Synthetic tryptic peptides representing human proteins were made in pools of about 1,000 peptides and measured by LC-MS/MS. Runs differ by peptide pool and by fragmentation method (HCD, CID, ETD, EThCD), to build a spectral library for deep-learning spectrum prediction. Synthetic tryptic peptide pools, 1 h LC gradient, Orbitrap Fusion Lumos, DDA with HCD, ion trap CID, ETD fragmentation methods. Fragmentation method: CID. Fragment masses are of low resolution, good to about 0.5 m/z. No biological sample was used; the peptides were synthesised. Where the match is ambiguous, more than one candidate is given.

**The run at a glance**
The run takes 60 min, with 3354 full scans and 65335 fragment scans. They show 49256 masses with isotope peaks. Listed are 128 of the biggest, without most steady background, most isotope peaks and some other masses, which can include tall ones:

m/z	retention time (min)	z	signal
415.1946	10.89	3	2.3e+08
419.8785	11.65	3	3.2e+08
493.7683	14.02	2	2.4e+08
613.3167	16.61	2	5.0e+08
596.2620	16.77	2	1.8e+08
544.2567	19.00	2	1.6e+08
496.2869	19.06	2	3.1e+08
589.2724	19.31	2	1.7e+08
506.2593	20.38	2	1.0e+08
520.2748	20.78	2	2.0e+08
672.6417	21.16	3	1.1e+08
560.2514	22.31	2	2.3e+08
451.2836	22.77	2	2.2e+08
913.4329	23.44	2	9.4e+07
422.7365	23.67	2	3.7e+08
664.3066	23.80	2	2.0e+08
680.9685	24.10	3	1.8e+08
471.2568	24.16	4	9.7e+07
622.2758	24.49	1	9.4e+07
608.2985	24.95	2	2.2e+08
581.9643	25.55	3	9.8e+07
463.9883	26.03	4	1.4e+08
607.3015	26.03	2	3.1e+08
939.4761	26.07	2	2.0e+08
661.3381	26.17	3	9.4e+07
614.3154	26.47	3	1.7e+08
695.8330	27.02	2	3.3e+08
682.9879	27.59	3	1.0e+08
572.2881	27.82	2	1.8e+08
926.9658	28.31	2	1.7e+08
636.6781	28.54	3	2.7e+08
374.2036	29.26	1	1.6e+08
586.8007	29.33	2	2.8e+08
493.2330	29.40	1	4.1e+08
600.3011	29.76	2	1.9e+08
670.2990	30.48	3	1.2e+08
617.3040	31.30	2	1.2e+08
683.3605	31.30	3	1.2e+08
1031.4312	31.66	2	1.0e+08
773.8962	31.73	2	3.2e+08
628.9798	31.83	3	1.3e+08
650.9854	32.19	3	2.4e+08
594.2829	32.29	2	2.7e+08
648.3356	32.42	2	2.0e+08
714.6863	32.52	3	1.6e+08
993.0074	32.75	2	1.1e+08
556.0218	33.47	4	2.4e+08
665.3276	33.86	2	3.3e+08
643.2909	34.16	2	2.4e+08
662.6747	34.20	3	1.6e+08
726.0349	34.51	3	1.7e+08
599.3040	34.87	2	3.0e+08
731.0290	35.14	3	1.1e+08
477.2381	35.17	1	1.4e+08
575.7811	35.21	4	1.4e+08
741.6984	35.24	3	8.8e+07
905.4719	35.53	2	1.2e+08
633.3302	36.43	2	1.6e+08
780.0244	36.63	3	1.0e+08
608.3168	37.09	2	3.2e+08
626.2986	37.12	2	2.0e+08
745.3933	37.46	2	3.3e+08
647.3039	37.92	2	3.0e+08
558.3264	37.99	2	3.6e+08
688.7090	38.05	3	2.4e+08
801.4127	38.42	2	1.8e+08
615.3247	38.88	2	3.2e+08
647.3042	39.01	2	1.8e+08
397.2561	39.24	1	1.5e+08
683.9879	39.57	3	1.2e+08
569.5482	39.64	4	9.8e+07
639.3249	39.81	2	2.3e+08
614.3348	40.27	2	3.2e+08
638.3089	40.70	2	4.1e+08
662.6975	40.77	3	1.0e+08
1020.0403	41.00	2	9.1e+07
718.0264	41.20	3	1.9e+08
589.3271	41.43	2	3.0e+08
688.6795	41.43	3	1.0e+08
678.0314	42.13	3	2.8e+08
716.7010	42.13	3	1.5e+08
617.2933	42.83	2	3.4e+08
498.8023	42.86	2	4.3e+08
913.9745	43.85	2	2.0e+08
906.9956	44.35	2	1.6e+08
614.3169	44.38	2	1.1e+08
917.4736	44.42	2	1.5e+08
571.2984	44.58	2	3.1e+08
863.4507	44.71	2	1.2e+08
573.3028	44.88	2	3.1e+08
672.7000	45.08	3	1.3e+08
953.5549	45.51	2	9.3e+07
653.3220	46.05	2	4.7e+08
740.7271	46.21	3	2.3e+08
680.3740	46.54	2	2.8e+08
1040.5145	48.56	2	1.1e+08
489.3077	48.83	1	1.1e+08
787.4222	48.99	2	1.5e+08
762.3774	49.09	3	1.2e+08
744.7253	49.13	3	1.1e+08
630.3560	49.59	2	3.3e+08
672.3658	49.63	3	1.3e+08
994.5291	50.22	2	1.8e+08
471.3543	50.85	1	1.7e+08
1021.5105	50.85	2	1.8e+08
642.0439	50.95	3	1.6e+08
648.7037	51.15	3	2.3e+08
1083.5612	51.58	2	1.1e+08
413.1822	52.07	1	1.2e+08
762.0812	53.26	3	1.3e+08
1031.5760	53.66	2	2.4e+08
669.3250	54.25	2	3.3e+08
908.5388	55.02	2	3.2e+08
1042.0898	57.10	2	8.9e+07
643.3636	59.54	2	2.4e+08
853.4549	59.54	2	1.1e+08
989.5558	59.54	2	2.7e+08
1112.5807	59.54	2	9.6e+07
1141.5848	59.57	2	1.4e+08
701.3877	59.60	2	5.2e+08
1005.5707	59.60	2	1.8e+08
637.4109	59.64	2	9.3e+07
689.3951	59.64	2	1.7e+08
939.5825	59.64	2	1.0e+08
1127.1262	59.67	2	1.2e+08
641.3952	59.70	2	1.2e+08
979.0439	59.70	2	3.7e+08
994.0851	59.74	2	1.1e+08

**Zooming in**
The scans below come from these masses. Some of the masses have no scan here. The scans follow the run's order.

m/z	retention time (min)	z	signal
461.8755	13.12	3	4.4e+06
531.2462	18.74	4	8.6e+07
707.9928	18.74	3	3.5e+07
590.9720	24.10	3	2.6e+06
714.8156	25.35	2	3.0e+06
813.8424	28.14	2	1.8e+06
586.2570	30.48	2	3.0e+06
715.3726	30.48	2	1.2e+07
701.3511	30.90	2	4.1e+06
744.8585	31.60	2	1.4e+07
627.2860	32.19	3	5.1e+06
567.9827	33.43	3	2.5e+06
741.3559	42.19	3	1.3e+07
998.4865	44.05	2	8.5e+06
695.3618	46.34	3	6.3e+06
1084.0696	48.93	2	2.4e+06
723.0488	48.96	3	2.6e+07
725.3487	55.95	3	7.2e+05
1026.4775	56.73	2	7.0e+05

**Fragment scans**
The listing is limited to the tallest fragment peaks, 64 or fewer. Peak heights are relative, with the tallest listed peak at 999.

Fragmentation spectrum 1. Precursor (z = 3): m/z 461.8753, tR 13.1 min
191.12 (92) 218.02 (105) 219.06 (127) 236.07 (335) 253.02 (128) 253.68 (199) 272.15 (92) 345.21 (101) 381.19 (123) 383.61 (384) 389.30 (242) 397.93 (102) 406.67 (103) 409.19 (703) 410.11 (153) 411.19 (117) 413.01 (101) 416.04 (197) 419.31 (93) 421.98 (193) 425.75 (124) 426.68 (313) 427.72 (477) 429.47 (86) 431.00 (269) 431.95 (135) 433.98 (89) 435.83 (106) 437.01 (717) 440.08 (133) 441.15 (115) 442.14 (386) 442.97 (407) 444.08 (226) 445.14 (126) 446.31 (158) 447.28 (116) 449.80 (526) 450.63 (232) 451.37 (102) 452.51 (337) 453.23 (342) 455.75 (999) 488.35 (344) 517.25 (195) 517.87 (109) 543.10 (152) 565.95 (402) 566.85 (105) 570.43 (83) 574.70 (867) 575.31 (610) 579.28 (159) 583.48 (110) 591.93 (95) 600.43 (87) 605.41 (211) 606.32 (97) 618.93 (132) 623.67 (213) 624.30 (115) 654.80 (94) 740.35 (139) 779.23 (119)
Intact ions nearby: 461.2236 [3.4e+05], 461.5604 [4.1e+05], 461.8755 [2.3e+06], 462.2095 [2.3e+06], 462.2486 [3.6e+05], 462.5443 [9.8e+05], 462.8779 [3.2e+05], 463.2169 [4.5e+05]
Ions assigned: 236.07: y2; 253.02: b2; 253.68: b5++; 383.61: b10+++; 409.19: b4; 410.11: b4 iso1; 435.83: b8++; 437.01: b11+++; 488.35: y8++; 517.25: b9++; 565.95: b10-H2O++ or y10++; 574.70: b10++; 605.41: b6; 606.32: b6 iso1; 654.80: b11++; 779.23: y6
Ranking:
#1 HDGVPVKHYDC[Carbamidomethyl]G | secure, 99%

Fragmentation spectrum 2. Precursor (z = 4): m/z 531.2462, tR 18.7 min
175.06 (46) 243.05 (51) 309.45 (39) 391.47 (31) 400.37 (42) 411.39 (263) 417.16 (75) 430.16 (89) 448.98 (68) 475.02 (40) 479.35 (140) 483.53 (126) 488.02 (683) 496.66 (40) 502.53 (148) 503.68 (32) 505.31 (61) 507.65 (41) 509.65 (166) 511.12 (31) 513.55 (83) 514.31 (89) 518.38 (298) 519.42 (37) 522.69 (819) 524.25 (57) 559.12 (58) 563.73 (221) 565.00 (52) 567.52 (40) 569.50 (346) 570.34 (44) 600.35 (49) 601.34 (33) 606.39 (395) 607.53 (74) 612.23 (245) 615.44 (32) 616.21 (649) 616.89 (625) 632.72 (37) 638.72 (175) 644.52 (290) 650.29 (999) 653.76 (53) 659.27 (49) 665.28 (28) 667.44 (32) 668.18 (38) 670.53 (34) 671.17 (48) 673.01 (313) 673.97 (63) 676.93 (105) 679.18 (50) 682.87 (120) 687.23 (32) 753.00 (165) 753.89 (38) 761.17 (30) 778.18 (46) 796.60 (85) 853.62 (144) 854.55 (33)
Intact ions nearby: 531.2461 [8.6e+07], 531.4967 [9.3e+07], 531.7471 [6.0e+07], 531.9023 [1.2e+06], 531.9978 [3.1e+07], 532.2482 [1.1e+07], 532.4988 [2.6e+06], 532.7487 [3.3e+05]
Ions assigned: 175.06: b2; 411.39: y11+++; 417.16: b4; 430.16: y4; 502.53: y13+++; 514.31: b5-NH3; 524.25: y9++; 569.50: y15+++; 612.23: y16+++; 616.21: y11++; 650.29: y17+++ or y6-H2O; 673.01: y12++; 753.00: y13++; 796.60: y14++; 853.62: y15++
Ranking:
#1 SSNQNSC[Carbamidomethyl]LPSHELTHPGEK | secure, 99%

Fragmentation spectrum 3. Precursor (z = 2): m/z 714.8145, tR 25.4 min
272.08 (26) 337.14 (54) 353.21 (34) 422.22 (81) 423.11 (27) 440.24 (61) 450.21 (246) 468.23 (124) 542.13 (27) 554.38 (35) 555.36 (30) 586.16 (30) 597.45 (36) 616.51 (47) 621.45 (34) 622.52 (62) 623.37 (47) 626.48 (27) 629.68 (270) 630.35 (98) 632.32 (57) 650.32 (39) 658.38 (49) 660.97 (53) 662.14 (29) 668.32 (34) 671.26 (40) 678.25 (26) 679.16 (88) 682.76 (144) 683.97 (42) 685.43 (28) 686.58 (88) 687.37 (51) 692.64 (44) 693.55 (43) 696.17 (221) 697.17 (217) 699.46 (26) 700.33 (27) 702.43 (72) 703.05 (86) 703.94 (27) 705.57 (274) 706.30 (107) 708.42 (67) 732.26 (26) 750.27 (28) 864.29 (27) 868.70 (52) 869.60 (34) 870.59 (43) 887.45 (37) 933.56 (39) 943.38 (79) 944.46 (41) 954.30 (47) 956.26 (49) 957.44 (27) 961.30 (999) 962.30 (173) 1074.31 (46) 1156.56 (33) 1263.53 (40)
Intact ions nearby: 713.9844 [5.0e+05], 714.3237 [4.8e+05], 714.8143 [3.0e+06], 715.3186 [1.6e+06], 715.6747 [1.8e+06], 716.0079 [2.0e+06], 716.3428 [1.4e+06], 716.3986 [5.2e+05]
Ions assigned: 337.14: b4-H2O; 440.24: a5; 450.21: b5-H2O; 468.23: b5; 542.13: y4; 629.68: y11++; 679.16: y5; 705.57: precursor-H2O++; 864.29: y7; 887.45: b9; 943.38: y8-H2O; 944.46: y8-H2O iso1; 961.30: y8; 962.30: y8 iso1; 1074.31: y9; 1263.53: b12
Ranking:
#1 LGPSIPNAHSC[Carbamidomethyl]EM[Oxidation] | secure, 99%

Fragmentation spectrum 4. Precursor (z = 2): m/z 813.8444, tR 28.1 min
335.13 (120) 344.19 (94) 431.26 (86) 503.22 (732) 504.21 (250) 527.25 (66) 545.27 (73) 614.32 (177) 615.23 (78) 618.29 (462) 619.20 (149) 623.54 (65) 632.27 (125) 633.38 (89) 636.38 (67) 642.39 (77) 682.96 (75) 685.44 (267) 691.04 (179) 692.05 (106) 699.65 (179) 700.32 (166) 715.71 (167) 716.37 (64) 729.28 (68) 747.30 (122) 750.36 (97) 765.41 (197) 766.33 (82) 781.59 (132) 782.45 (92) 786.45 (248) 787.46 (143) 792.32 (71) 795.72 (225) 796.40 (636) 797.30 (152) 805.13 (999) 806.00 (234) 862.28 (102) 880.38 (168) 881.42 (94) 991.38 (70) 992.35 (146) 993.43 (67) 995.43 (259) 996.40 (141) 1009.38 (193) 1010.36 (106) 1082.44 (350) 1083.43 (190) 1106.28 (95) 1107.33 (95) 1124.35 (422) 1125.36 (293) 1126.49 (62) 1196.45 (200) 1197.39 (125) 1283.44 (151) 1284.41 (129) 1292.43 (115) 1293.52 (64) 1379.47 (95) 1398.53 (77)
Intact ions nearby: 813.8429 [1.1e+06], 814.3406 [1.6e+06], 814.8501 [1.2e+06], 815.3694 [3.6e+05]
Ions assigned: 335.13: y3; 344.19: b3; 431.26: b4; 503.22: y5; 504.21: y5 iso1; 527.25: b5-H2O; 545.27: b5; 614.32: b6-H2O; 618.29: y6; 619.20: y6 iso1; 632.27: b6; 642.39: y12++; 729.28: b7-H2O; 747.30: b7; 765.41: y7; 766.33: y7 iso1; 805.13: precursor-H2O++; 862.28: b8; 880.38: y8; 881.42: y8 iso1; 991.38: b9-H2O; 992.35: b9-NH3; 993.43: b9-NH3 iso1; 995.43: y9; 996.40: y9 iso1; 1009.38: b9; 1010.36: b9 iso1; 1082.44: y10; 1083.43: y10 iso1; 1106.28: b10-H2O; 1124.35: b10; 1125.36: b10 iso1; 1196.45: y11; 1197.39: y11 iso1; 1283.44: y12; 1284.41: y12 iso1; 1292.43: b12; 1293.52: b12 iso1; 1379.47: b13; 1398.53: y13
Ranking:
#1 DLDSNSDDFDPASTK | secure, 99%

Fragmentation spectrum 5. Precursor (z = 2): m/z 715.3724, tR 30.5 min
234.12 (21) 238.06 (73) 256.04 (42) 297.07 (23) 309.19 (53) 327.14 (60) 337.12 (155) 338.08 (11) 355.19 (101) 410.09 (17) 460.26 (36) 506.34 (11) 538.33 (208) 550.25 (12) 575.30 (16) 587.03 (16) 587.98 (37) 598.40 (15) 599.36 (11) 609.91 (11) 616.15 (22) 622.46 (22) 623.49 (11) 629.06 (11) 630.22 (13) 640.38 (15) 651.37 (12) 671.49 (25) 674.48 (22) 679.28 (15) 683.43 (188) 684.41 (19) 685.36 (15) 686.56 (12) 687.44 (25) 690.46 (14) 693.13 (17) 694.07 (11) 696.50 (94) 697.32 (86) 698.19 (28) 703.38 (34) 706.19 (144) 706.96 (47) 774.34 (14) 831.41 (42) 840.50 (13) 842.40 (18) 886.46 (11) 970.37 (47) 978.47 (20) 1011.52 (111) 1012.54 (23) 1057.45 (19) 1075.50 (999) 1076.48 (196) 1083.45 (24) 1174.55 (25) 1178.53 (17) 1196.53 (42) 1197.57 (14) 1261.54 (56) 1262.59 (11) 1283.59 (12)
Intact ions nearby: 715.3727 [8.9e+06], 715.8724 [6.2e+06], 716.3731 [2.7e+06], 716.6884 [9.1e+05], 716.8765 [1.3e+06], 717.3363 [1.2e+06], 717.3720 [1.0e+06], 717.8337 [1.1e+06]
Ions assigned: 234.12: y2; 238.06: b3-H2O; 256.04: b3; 327.14: a4; 337.12: b4-H2O; 355.19: b4; 460.26: y4; 538.33: y10++; 575.30: y5; 587.98: y11++; 622.46: y12-H2O++; 703.38: y6; 706.19: precursor-H2O++; 831.41: y8; 970.37: b10; 1075.50: y10; 1076.48: y10 iso1; 1083.45: b11; 1174.55: y11; 1196.53: b12; 1197.57: b12 iso1; 1261.54: y12; 1262.59: y12 iso1; 1283.59: b13
Ranking:
#1 PASVPM[Oxidation]GAQDLISK | secure, 99%

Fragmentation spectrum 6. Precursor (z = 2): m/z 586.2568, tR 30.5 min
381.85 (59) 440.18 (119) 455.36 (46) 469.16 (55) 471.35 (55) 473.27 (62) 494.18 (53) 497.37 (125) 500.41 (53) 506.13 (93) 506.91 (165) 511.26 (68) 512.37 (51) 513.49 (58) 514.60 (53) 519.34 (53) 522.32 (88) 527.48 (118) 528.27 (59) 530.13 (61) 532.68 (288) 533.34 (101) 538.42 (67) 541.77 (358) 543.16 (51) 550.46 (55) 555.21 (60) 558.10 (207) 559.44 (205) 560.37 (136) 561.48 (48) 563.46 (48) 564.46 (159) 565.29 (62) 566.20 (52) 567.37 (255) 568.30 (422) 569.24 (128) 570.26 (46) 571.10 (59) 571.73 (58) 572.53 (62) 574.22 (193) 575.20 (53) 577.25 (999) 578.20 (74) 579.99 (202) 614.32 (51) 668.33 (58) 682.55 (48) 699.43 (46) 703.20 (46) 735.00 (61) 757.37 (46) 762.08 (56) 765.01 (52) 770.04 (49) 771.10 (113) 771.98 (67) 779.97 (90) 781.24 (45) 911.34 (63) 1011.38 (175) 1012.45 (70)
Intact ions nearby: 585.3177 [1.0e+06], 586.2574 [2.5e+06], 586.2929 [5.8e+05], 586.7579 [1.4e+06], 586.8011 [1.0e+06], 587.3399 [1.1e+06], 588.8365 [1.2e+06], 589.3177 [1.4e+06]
Ions assigned: 469.16: b4; 541.77: b9++; 574.22: y5; 575.20: y5 iso1; 577.25: precursor-H2O++; 1011.38: b8; 1012.45: b8 iso1
Ranking:
#1 FGTYEHFEAA | secure, 99%

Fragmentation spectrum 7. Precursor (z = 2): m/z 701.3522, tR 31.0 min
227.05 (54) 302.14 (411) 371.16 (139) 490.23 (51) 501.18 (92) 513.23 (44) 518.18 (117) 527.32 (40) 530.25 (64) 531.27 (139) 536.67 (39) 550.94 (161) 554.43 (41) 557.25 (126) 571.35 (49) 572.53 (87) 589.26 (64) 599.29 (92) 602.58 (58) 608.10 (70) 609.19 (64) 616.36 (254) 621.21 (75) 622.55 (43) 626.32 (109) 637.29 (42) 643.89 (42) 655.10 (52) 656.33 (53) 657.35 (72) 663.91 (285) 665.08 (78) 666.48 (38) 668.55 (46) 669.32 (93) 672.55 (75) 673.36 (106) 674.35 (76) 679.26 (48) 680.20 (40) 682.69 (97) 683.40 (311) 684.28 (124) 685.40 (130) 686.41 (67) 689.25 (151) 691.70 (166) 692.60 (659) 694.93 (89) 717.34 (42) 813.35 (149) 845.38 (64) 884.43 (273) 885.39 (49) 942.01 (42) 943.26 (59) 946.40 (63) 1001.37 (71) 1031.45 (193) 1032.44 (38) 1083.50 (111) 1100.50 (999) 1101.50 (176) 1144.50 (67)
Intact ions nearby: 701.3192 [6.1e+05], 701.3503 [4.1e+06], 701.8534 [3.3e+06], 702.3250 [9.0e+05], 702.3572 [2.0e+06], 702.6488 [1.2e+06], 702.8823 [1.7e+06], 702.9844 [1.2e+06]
Ions assigned: 302.14: y3; 371.16: b3; 490.23: a4; 501.18: b8++ or b4-NH3; 518.18: b4; 550.94: b9++; 557.25: y5; 571.35: b5-H2O; 589.26: b5; 599.29: b10++; 663.91: b11++; 685.40: y6; 686.41: y6 iso1; 689.25: a6; 692.60: precursor-H2O++; 717.34: b6; 813.35: y7; 845.38: b7; 884.43: y8; 885.39: y8 iso1; 1001.37: b8; 1031.45: y9; 1032.44: y9 iso1; 1083.50: b9-NH3; 1100.50: b9; 1101.50: b9 iso1; 1144.50: y10
Ranking:
#1 C[Carbamidomethyl]PLFAQQRVPEG | secure, 99%

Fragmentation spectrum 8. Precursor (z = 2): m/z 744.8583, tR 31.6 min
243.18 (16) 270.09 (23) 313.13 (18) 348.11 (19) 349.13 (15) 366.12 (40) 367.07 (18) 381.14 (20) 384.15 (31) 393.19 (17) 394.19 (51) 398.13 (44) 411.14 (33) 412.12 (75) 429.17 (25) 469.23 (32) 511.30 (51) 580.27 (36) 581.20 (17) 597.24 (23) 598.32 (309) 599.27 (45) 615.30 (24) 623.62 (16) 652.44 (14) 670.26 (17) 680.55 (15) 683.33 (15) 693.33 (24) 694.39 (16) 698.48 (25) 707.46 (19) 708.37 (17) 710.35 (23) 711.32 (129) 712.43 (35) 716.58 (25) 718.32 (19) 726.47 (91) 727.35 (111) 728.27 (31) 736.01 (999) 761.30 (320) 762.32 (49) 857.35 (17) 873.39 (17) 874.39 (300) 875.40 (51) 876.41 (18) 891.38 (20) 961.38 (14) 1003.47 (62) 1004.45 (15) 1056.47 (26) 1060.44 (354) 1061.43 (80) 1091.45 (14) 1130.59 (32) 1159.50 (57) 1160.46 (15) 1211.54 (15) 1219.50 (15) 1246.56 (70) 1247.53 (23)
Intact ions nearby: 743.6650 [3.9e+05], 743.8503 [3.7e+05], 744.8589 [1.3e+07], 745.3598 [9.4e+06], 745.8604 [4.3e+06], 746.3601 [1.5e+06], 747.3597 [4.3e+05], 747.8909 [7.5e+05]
Ions assigned: 270.09: y3; 398.13: y4; 411.14: b4-H2O; 412.12: b4-NH3; 429.17: b4; 469.23: b5-NH3; 511.30: y5; 597.24: b6-H2O; 598.32: y6; 599.27: y6 iso1; 615.30: b6; 710.35: b7-H2O; 711.32: b7-NH3; 712.43: b7-NH3 iso1; 728.27: b7; 736.01: precursor-H2O++; 761.30: y7; 762.32: y7 iso1; 874.39: y8; 875.40: y8 iso1; 891.38: b8; 1003.47: y9; 1004.45: y9 iso1; 1060.44: y10; 1061.43: y10 iso1; 1091.45: b10; 1159.50: y11; 1160.46: y11 iso1; 1246.56: y12; 1247.53: y12 iso1
Ranking:
#1 QNSVGEIYSLQGHG | secure, 99%

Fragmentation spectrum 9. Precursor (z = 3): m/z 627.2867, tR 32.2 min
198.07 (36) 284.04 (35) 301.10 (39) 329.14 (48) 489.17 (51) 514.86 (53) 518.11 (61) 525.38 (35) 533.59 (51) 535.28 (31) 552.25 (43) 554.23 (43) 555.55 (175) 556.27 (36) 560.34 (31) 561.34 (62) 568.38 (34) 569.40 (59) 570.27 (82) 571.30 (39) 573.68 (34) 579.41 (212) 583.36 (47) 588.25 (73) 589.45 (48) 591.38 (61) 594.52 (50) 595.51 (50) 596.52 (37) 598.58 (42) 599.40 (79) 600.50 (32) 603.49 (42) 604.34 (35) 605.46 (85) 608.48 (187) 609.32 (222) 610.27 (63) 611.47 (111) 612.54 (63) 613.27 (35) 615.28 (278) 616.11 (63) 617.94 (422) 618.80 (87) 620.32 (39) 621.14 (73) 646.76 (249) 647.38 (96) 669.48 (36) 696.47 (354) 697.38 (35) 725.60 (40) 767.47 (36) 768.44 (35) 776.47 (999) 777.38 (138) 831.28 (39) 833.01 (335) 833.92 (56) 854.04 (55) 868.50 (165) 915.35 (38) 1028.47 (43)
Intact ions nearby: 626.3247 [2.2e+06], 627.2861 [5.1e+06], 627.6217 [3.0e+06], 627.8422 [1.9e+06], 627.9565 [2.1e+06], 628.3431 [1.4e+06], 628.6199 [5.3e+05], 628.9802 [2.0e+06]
Ions assigned: 198.07: b3-H2O; 329.14: b4; 489.17: b5; 552.25: y4-NH3; 555.55: y13+++; 569.40: y4; 570.27: b6-H2O; 571.30: b6-H2O iso1; 579.41: y14+++; 588.25: b6; 608.48: y15+++; 611.47: y9++; 646.76: y10++; 696.47: y11++; 776.47: y12++; 833.01: y13++; 868.50: y14++
Ranking:
#1 GSALC[Carbamidomethyl]VAC[Carbamidomethyl]DLTYEHQR | probable, 90%

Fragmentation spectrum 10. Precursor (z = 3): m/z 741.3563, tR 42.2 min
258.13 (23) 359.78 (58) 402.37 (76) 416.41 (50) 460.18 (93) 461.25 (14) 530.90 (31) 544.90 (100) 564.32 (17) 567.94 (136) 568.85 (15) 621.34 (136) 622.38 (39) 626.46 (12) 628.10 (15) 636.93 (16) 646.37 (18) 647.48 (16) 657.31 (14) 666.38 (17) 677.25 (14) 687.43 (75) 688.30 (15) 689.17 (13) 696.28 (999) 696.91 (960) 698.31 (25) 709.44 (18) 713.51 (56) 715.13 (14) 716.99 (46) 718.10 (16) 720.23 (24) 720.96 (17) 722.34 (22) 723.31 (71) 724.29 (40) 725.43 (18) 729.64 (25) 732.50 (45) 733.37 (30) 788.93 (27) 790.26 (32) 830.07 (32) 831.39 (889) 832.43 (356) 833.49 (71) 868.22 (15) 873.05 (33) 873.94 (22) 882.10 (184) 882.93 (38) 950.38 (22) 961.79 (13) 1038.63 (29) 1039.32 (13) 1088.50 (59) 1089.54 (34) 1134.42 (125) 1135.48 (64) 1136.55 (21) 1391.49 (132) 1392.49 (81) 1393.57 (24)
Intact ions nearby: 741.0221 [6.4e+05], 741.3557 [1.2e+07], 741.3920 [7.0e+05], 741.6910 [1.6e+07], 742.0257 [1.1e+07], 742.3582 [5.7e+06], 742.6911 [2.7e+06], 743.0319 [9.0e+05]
Ions assigned: 258.13: y2-H2O; 359.78: b6++; 416.41: b7++; 460.18: y4; 461.25: y4 iso1; 544.90: b9++; 564.32: b4; 567.94: y10++; 621.34: b5; 622.38: b5 iso1; 696.28: y12++; 716.99: b12++; 788.93: b14++; 790.26: y7; 830.07: y15++; 831.39: b7; 832.43: b7 iso1; 873.05: b15-H2O++; 882.10: b15++; 950.38: y8; 1038.63: b18++; 1088.50: b9; 1089.54: b9 iso1; 1134.42: y10; 1135.48: y10 iso1; 1391.49: y12; 1392.49: y12 iso1
Ranking:
#1 RIFFGPIPC[Carbamidomethyl]PSC[Carbamidomethyl]GSWPSEK | secure, 99%

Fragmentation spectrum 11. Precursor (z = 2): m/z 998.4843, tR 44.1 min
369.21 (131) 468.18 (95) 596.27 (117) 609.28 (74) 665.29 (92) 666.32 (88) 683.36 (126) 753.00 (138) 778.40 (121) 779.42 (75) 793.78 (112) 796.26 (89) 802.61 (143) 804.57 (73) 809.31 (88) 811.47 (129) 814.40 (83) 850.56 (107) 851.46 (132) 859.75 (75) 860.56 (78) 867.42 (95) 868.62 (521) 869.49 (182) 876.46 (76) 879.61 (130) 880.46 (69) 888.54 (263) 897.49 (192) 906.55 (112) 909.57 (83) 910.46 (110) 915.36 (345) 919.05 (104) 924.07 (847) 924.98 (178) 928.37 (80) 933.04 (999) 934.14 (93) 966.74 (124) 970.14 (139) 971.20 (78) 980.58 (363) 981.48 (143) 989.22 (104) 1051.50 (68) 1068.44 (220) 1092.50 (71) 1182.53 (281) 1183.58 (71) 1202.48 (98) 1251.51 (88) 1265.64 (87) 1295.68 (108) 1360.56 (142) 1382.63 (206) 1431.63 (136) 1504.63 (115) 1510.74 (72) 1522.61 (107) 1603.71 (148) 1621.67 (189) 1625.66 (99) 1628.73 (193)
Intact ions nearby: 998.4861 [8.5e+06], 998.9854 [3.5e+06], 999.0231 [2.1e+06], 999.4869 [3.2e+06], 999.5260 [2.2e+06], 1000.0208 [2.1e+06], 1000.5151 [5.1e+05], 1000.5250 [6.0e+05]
Ions assigned: 468.18: b4-H2O; 596.27: b5-H2O; 796.26: b7-H2O; 804.57: y15-H2O++; 811.47: b14++; 814.40: b7; 868.62: y8 or b15++; 897.49: b16++; 910.46: b8-H2O; 924.07: b17-H2O++; 928.37: b8; 933.04: b17++; 981.48: y9; 1051.50: y10-NH3; 1068.44: y10; 1182.53: y11; 1183.58: y11 iso1; 1265.64: b11; 1295.68: y12; 1382.63: y13; 1504.63: b13-H2O; 1510.74: y14; 1522.61: b13; 1603.71: b14-H2O; 1621.67: b14; 1625.66: y15
Ranking:
#1 EQLDQSLNSLHQEVDGAL | secure, 99%

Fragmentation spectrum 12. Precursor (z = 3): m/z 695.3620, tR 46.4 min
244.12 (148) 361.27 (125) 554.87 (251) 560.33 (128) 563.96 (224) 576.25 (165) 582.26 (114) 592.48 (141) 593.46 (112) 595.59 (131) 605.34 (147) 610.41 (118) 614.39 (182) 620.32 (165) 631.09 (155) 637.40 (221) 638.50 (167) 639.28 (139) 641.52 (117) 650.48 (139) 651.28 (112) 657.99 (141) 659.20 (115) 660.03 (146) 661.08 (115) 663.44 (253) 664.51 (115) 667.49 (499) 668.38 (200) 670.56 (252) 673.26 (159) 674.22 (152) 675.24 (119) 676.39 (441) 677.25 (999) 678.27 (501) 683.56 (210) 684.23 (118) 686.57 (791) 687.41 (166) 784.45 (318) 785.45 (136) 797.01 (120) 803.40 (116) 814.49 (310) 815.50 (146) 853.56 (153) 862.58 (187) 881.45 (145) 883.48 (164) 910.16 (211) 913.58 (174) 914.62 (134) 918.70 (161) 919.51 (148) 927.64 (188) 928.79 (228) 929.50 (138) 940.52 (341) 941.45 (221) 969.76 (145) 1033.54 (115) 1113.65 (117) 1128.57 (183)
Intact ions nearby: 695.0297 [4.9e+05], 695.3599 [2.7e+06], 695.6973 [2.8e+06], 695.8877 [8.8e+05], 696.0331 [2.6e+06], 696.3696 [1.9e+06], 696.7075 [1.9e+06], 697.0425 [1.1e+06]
Ions assigned: 361.27: y3; 560.33: b5-H2O; 563.96: b11-H2O++; 592.48: b12-H2O++; 637.40: y5; 676.39: y13-H2O++; 784.45: y6; 785.45: y6 iso1; 797.01: b15-H2O++; 853.56: b16-H2O++; 862.58: b16++; 881.45: b8-H2O; 883.48: y7; 910.16: b17-H2O++; 927.64: y17++; 940.52: y8; 941.45: y8 iso1
Ranking:
#1 ETSFIHAISSAGVM[Oxidation]YIITK | secure, 99%

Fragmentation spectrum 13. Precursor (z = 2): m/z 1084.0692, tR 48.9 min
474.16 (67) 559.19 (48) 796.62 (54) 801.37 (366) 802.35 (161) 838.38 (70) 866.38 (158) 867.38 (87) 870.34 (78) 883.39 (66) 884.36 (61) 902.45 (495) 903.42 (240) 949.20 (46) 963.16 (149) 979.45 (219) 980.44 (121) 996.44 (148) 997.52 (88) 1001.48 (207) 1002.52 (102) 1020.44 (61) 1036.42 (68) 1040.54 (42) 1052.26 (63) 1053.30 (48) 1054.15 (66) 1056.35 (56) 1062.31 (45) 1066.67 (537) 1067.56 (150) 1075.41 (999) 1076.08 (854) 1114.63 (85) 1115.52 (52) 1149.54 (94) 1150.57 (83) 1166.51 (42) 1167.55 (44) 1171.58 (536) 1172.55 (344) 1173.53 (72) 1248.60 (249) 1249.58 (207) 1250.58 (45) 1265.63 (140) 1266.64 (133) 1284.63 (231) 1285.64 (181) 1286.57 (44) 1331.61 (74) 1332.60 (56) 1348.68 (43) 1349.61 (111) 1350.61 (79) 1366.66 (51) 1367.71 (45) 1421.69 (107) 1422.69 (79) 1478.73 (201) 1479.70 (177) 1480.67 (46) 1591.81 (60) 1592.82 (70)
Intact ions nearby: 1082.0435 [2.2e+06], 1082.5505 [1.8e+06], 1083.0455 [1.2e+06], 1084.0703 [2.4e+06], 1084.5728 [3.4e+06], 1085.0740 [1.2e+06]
Ions assigned: 474.16: y4; 559.19: b4-NH3; 796.62: y15++; 801.37: y7; 802.35: y7 iso1; 866.38: b7-NH3; 867.38: b7-NH3 iso1; 883.39: b7; 902.45: y8; 903.42: y8 iso1; 963.16: y17++; 979.45: b8-NH3; 980.44: b8-NH3 iso1; 996.44: b8; 997.52: b8 iso1; 1001.48: y9; 1002.52: y9 iso1; 1036.42: b9-NH3; 1075.41: precursor-H2O++; 1114.63: y10; 1115.52: y10 iso1; 1149.54: b10-NH3; 1150.57: b10-NH3 iso1; 1166.51: b10; 1171.58: y11; 1172.55: y11 iso1; 1248.60: b11-NH3; 1249.58: b11-NH3 iso1; 1265.63: b11; 1284.63: y12; 1285.64: y12 iso1; 1348.68: b12-H2O; 1349.61: b12-NH3; 1350.61: b12-NH3 iso1; 1366.66: b12; 1367.71: b12 iso1; 1421.69: y13; 1422.69: y13 iso1; 1478.73: y14; 1479.70: y14 iso1; 1591.81: y15; 1592.82: y15 iso1
Ranking:
#1 QNWFLGHLGLVTPTEEGLR | secure, 99%

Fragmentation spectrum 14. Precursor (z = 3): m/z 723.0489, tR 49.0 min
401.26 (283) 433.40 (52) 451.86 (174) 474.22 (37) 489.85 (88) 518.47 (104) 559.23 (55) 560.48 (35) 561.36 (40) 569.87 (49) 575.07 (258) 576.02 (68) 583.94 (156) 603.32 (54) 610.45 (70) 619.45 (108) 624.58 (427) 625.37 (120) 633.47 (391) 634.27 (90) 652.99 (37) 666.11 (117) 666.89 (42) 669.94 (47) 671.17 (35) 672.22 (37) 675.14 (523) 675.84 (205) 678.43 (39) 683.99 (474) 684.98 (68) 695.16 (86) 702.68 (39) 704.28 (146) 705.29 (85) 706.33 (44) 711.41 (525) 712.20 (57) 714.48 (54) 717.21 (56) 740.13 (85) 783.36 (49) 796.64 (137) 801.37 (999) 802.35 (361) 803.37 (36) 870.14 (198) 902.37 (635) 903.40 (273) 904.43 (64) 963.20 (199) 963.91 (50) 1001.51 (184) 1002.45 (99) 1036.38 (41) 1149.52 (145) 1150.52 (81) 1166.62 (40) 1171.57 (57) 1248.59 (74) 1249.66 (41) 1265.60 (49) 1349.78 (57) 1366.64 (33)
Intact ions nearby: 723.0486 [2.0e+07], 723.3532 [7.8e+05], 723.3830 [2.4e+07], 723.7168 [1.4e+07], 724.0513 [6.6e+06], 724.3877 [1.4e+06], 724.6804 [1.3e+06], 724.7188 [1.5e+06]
The same neutral mass as scan 13, at another charge and at about the same time. The peaks in common include scan 13's b12, y4, y7, y8, y9, y11, y15++ and y17++.
Ions assigned: 401.26: y7++ or a3; 451.86: y8++; 474.22: y4; 518.47: b9-H2O++; 559.23: b4-NH3; 583.94: b10++; 603.32: y5; 624.58: b11-H2O++; 633.47: b11++; 672.22: b5-NH3; 683.99: b12++; 704.28: y6; 705.29: y6 iso1; 711.41: y13++; 717.21: precursor-H2O+++; 740.13: y14++; 796.64: y15++; 801.37: y7; 802.35: y7 iso1; 870.14: y16++; 902.37: y8; 903.40: y8 iso1; 963.20: y17++; 1001.51: y9; 1002.45: y9 iso1; 1149.52: b10-NH3; 1150.52: b10-NH3 iso1; 1166.62: b10; 1171.57: y11; 1248.59: b11-NH3; 1249.66: b11-NH3 iso1; 1265.60: b11; 1366.64: b12
Ranking:
#1 QNWFLGHLGLVTPTEEGLR | secure, 99%

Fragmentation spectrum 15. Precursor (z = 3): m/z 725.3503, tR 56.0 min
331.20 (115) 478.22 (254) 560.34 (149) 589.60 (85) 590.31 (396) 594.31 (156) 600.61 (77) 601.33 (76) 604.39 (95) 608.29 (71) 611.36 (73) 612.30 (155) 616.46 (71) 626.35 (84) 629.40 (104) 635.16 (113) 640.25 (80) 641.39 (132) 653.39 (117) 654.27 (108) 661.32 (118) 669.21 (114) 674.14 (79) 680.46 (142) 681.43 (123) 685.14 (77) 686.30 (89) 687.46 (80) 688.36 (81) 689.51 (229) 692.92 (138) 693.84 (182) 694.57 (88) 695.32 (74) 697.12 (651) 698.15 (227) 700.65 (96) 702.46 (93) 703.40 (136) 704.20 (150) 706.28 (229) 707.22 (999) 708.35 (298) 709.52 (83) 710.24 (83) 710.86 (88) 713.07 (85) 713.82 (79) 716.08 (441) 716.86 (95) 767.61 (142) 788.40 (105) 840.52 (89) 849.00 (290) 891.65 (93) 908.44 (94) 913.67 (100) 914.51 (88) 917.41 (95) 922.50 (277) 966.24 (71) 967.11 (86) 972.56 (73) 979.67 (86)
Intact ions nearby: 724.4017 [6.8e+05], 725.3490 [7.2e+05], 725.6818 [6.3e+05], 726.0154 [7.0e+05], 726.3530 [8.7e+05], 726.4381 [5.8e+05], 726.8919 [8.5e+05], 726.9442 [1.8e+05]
Ions assigned: 331.20: y3; 478.22: y4; 629.40: b10++; 641.39: y5; 693.84: b11++; 767.61: b12++; 788.40: y6; 849.00: b13++; 917.41: y7; 922.50: b14++
Ranking:
#1 EHLTNLLEC[Carbamidomethyl]FEFYFPSK | probable, 90%

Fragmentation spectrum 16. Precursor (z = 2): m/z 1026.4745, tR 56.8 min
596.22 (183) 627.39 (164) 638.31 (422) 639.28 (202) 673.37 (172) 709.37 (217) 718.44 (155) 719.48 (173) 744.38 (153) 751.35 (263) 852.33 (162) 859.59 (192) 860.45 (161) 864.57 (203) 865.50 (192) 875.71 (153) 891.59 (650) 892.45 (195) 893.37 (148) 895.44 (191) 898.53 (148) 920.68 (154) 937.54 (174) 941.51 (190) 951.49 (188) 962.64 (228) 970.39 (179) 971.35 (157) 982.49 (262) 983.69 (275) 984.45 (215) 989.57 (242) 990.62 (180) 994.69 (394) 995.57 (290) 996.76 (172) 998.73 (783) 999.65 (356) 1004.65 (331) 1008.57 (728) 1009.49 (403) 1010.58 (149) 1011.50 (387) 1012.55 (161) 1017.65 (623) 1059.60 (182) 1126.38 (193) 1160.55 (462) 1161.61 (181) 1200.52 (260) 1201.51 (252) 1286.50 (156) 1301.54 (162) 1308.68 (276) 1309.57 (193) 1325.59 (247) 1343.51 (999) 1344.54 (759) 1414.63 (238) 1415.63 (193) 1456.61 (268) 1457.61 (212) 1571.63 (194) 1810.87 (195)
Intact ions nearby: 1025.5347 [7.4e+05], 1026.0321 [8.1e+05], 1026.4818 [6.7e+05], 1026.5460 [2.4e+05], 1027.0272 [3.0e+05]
Ions assigned: 596.22: b5; 638.31: y5; 639.28: y5 iso1; 709.37: b6; 751.35: y6; 864.57: y7; 1011.50: y8; 1012.55: y8 iso1; 1017.65: precursor-H2O++; 1126.38: y9; 1286.50: y10; 1301.54: b11; 1325.59: y11-H2O; 1343.51: y11; 1344.54: y11 iso1; 1414.63: b12; 1415.63: b12 iso1; 1456.61: y12; 1457.61: y12 iso1
Ranking:
#1 GYFDLIGC[Carbamidomethyl]DFLIDDNFK | secure, 99%

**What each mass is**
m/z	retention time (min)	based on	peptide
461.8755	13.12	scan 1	HDGVPVKHYDC[Carbamidomethyl]G
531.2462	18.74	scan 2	SSNQNSC[Carbamidomethyl]LPSHELTHPGEK
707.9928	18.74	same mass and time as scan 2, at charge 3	SSNQNSC[Carbamidomethyl]LPSHELTHPGEK
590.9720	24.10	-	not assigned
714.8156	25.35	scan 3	LGPSIPNAHSC[Carbamidomethyl]EM[Oxidation]
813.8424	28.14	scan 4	DLDSNSDDFDPASTK
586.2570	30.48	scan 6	FGTYEHFEAA
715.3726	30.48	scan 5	PASVPM[Oxidation]GAQDLISK
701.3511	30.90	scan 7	C[Carbamidomethyl]PLFAQQRVPEG
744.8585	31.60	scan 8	QNSVGEIYSLQGHG
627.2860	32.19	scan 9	GSALC[Carbamidomethyl]VAC[Carbamidomethyl]DLTYEHQR
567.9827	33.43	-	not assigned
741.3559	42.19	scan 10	RIFFGPIPC[Carbamidomethyl]PSC[Carbamidomethyl]GSWPSEK
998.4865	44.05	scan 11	EQLDQSLNSLHQEVDGAL
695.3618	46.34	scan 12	ETSFIHAISSAGVM[Oxidation]YIITK
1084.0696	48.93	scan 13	QNWFLGHLGLVTPTEEGLR
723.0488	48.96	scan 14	QNWFLGHLGLVTPTEEGLR
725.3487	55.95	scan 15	EHLTNLLEC[Carbamidomethyl]FEFYFPSK
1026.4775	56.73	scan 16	GYFDLIGC[Carbamidomethyl]DFLIDDNFK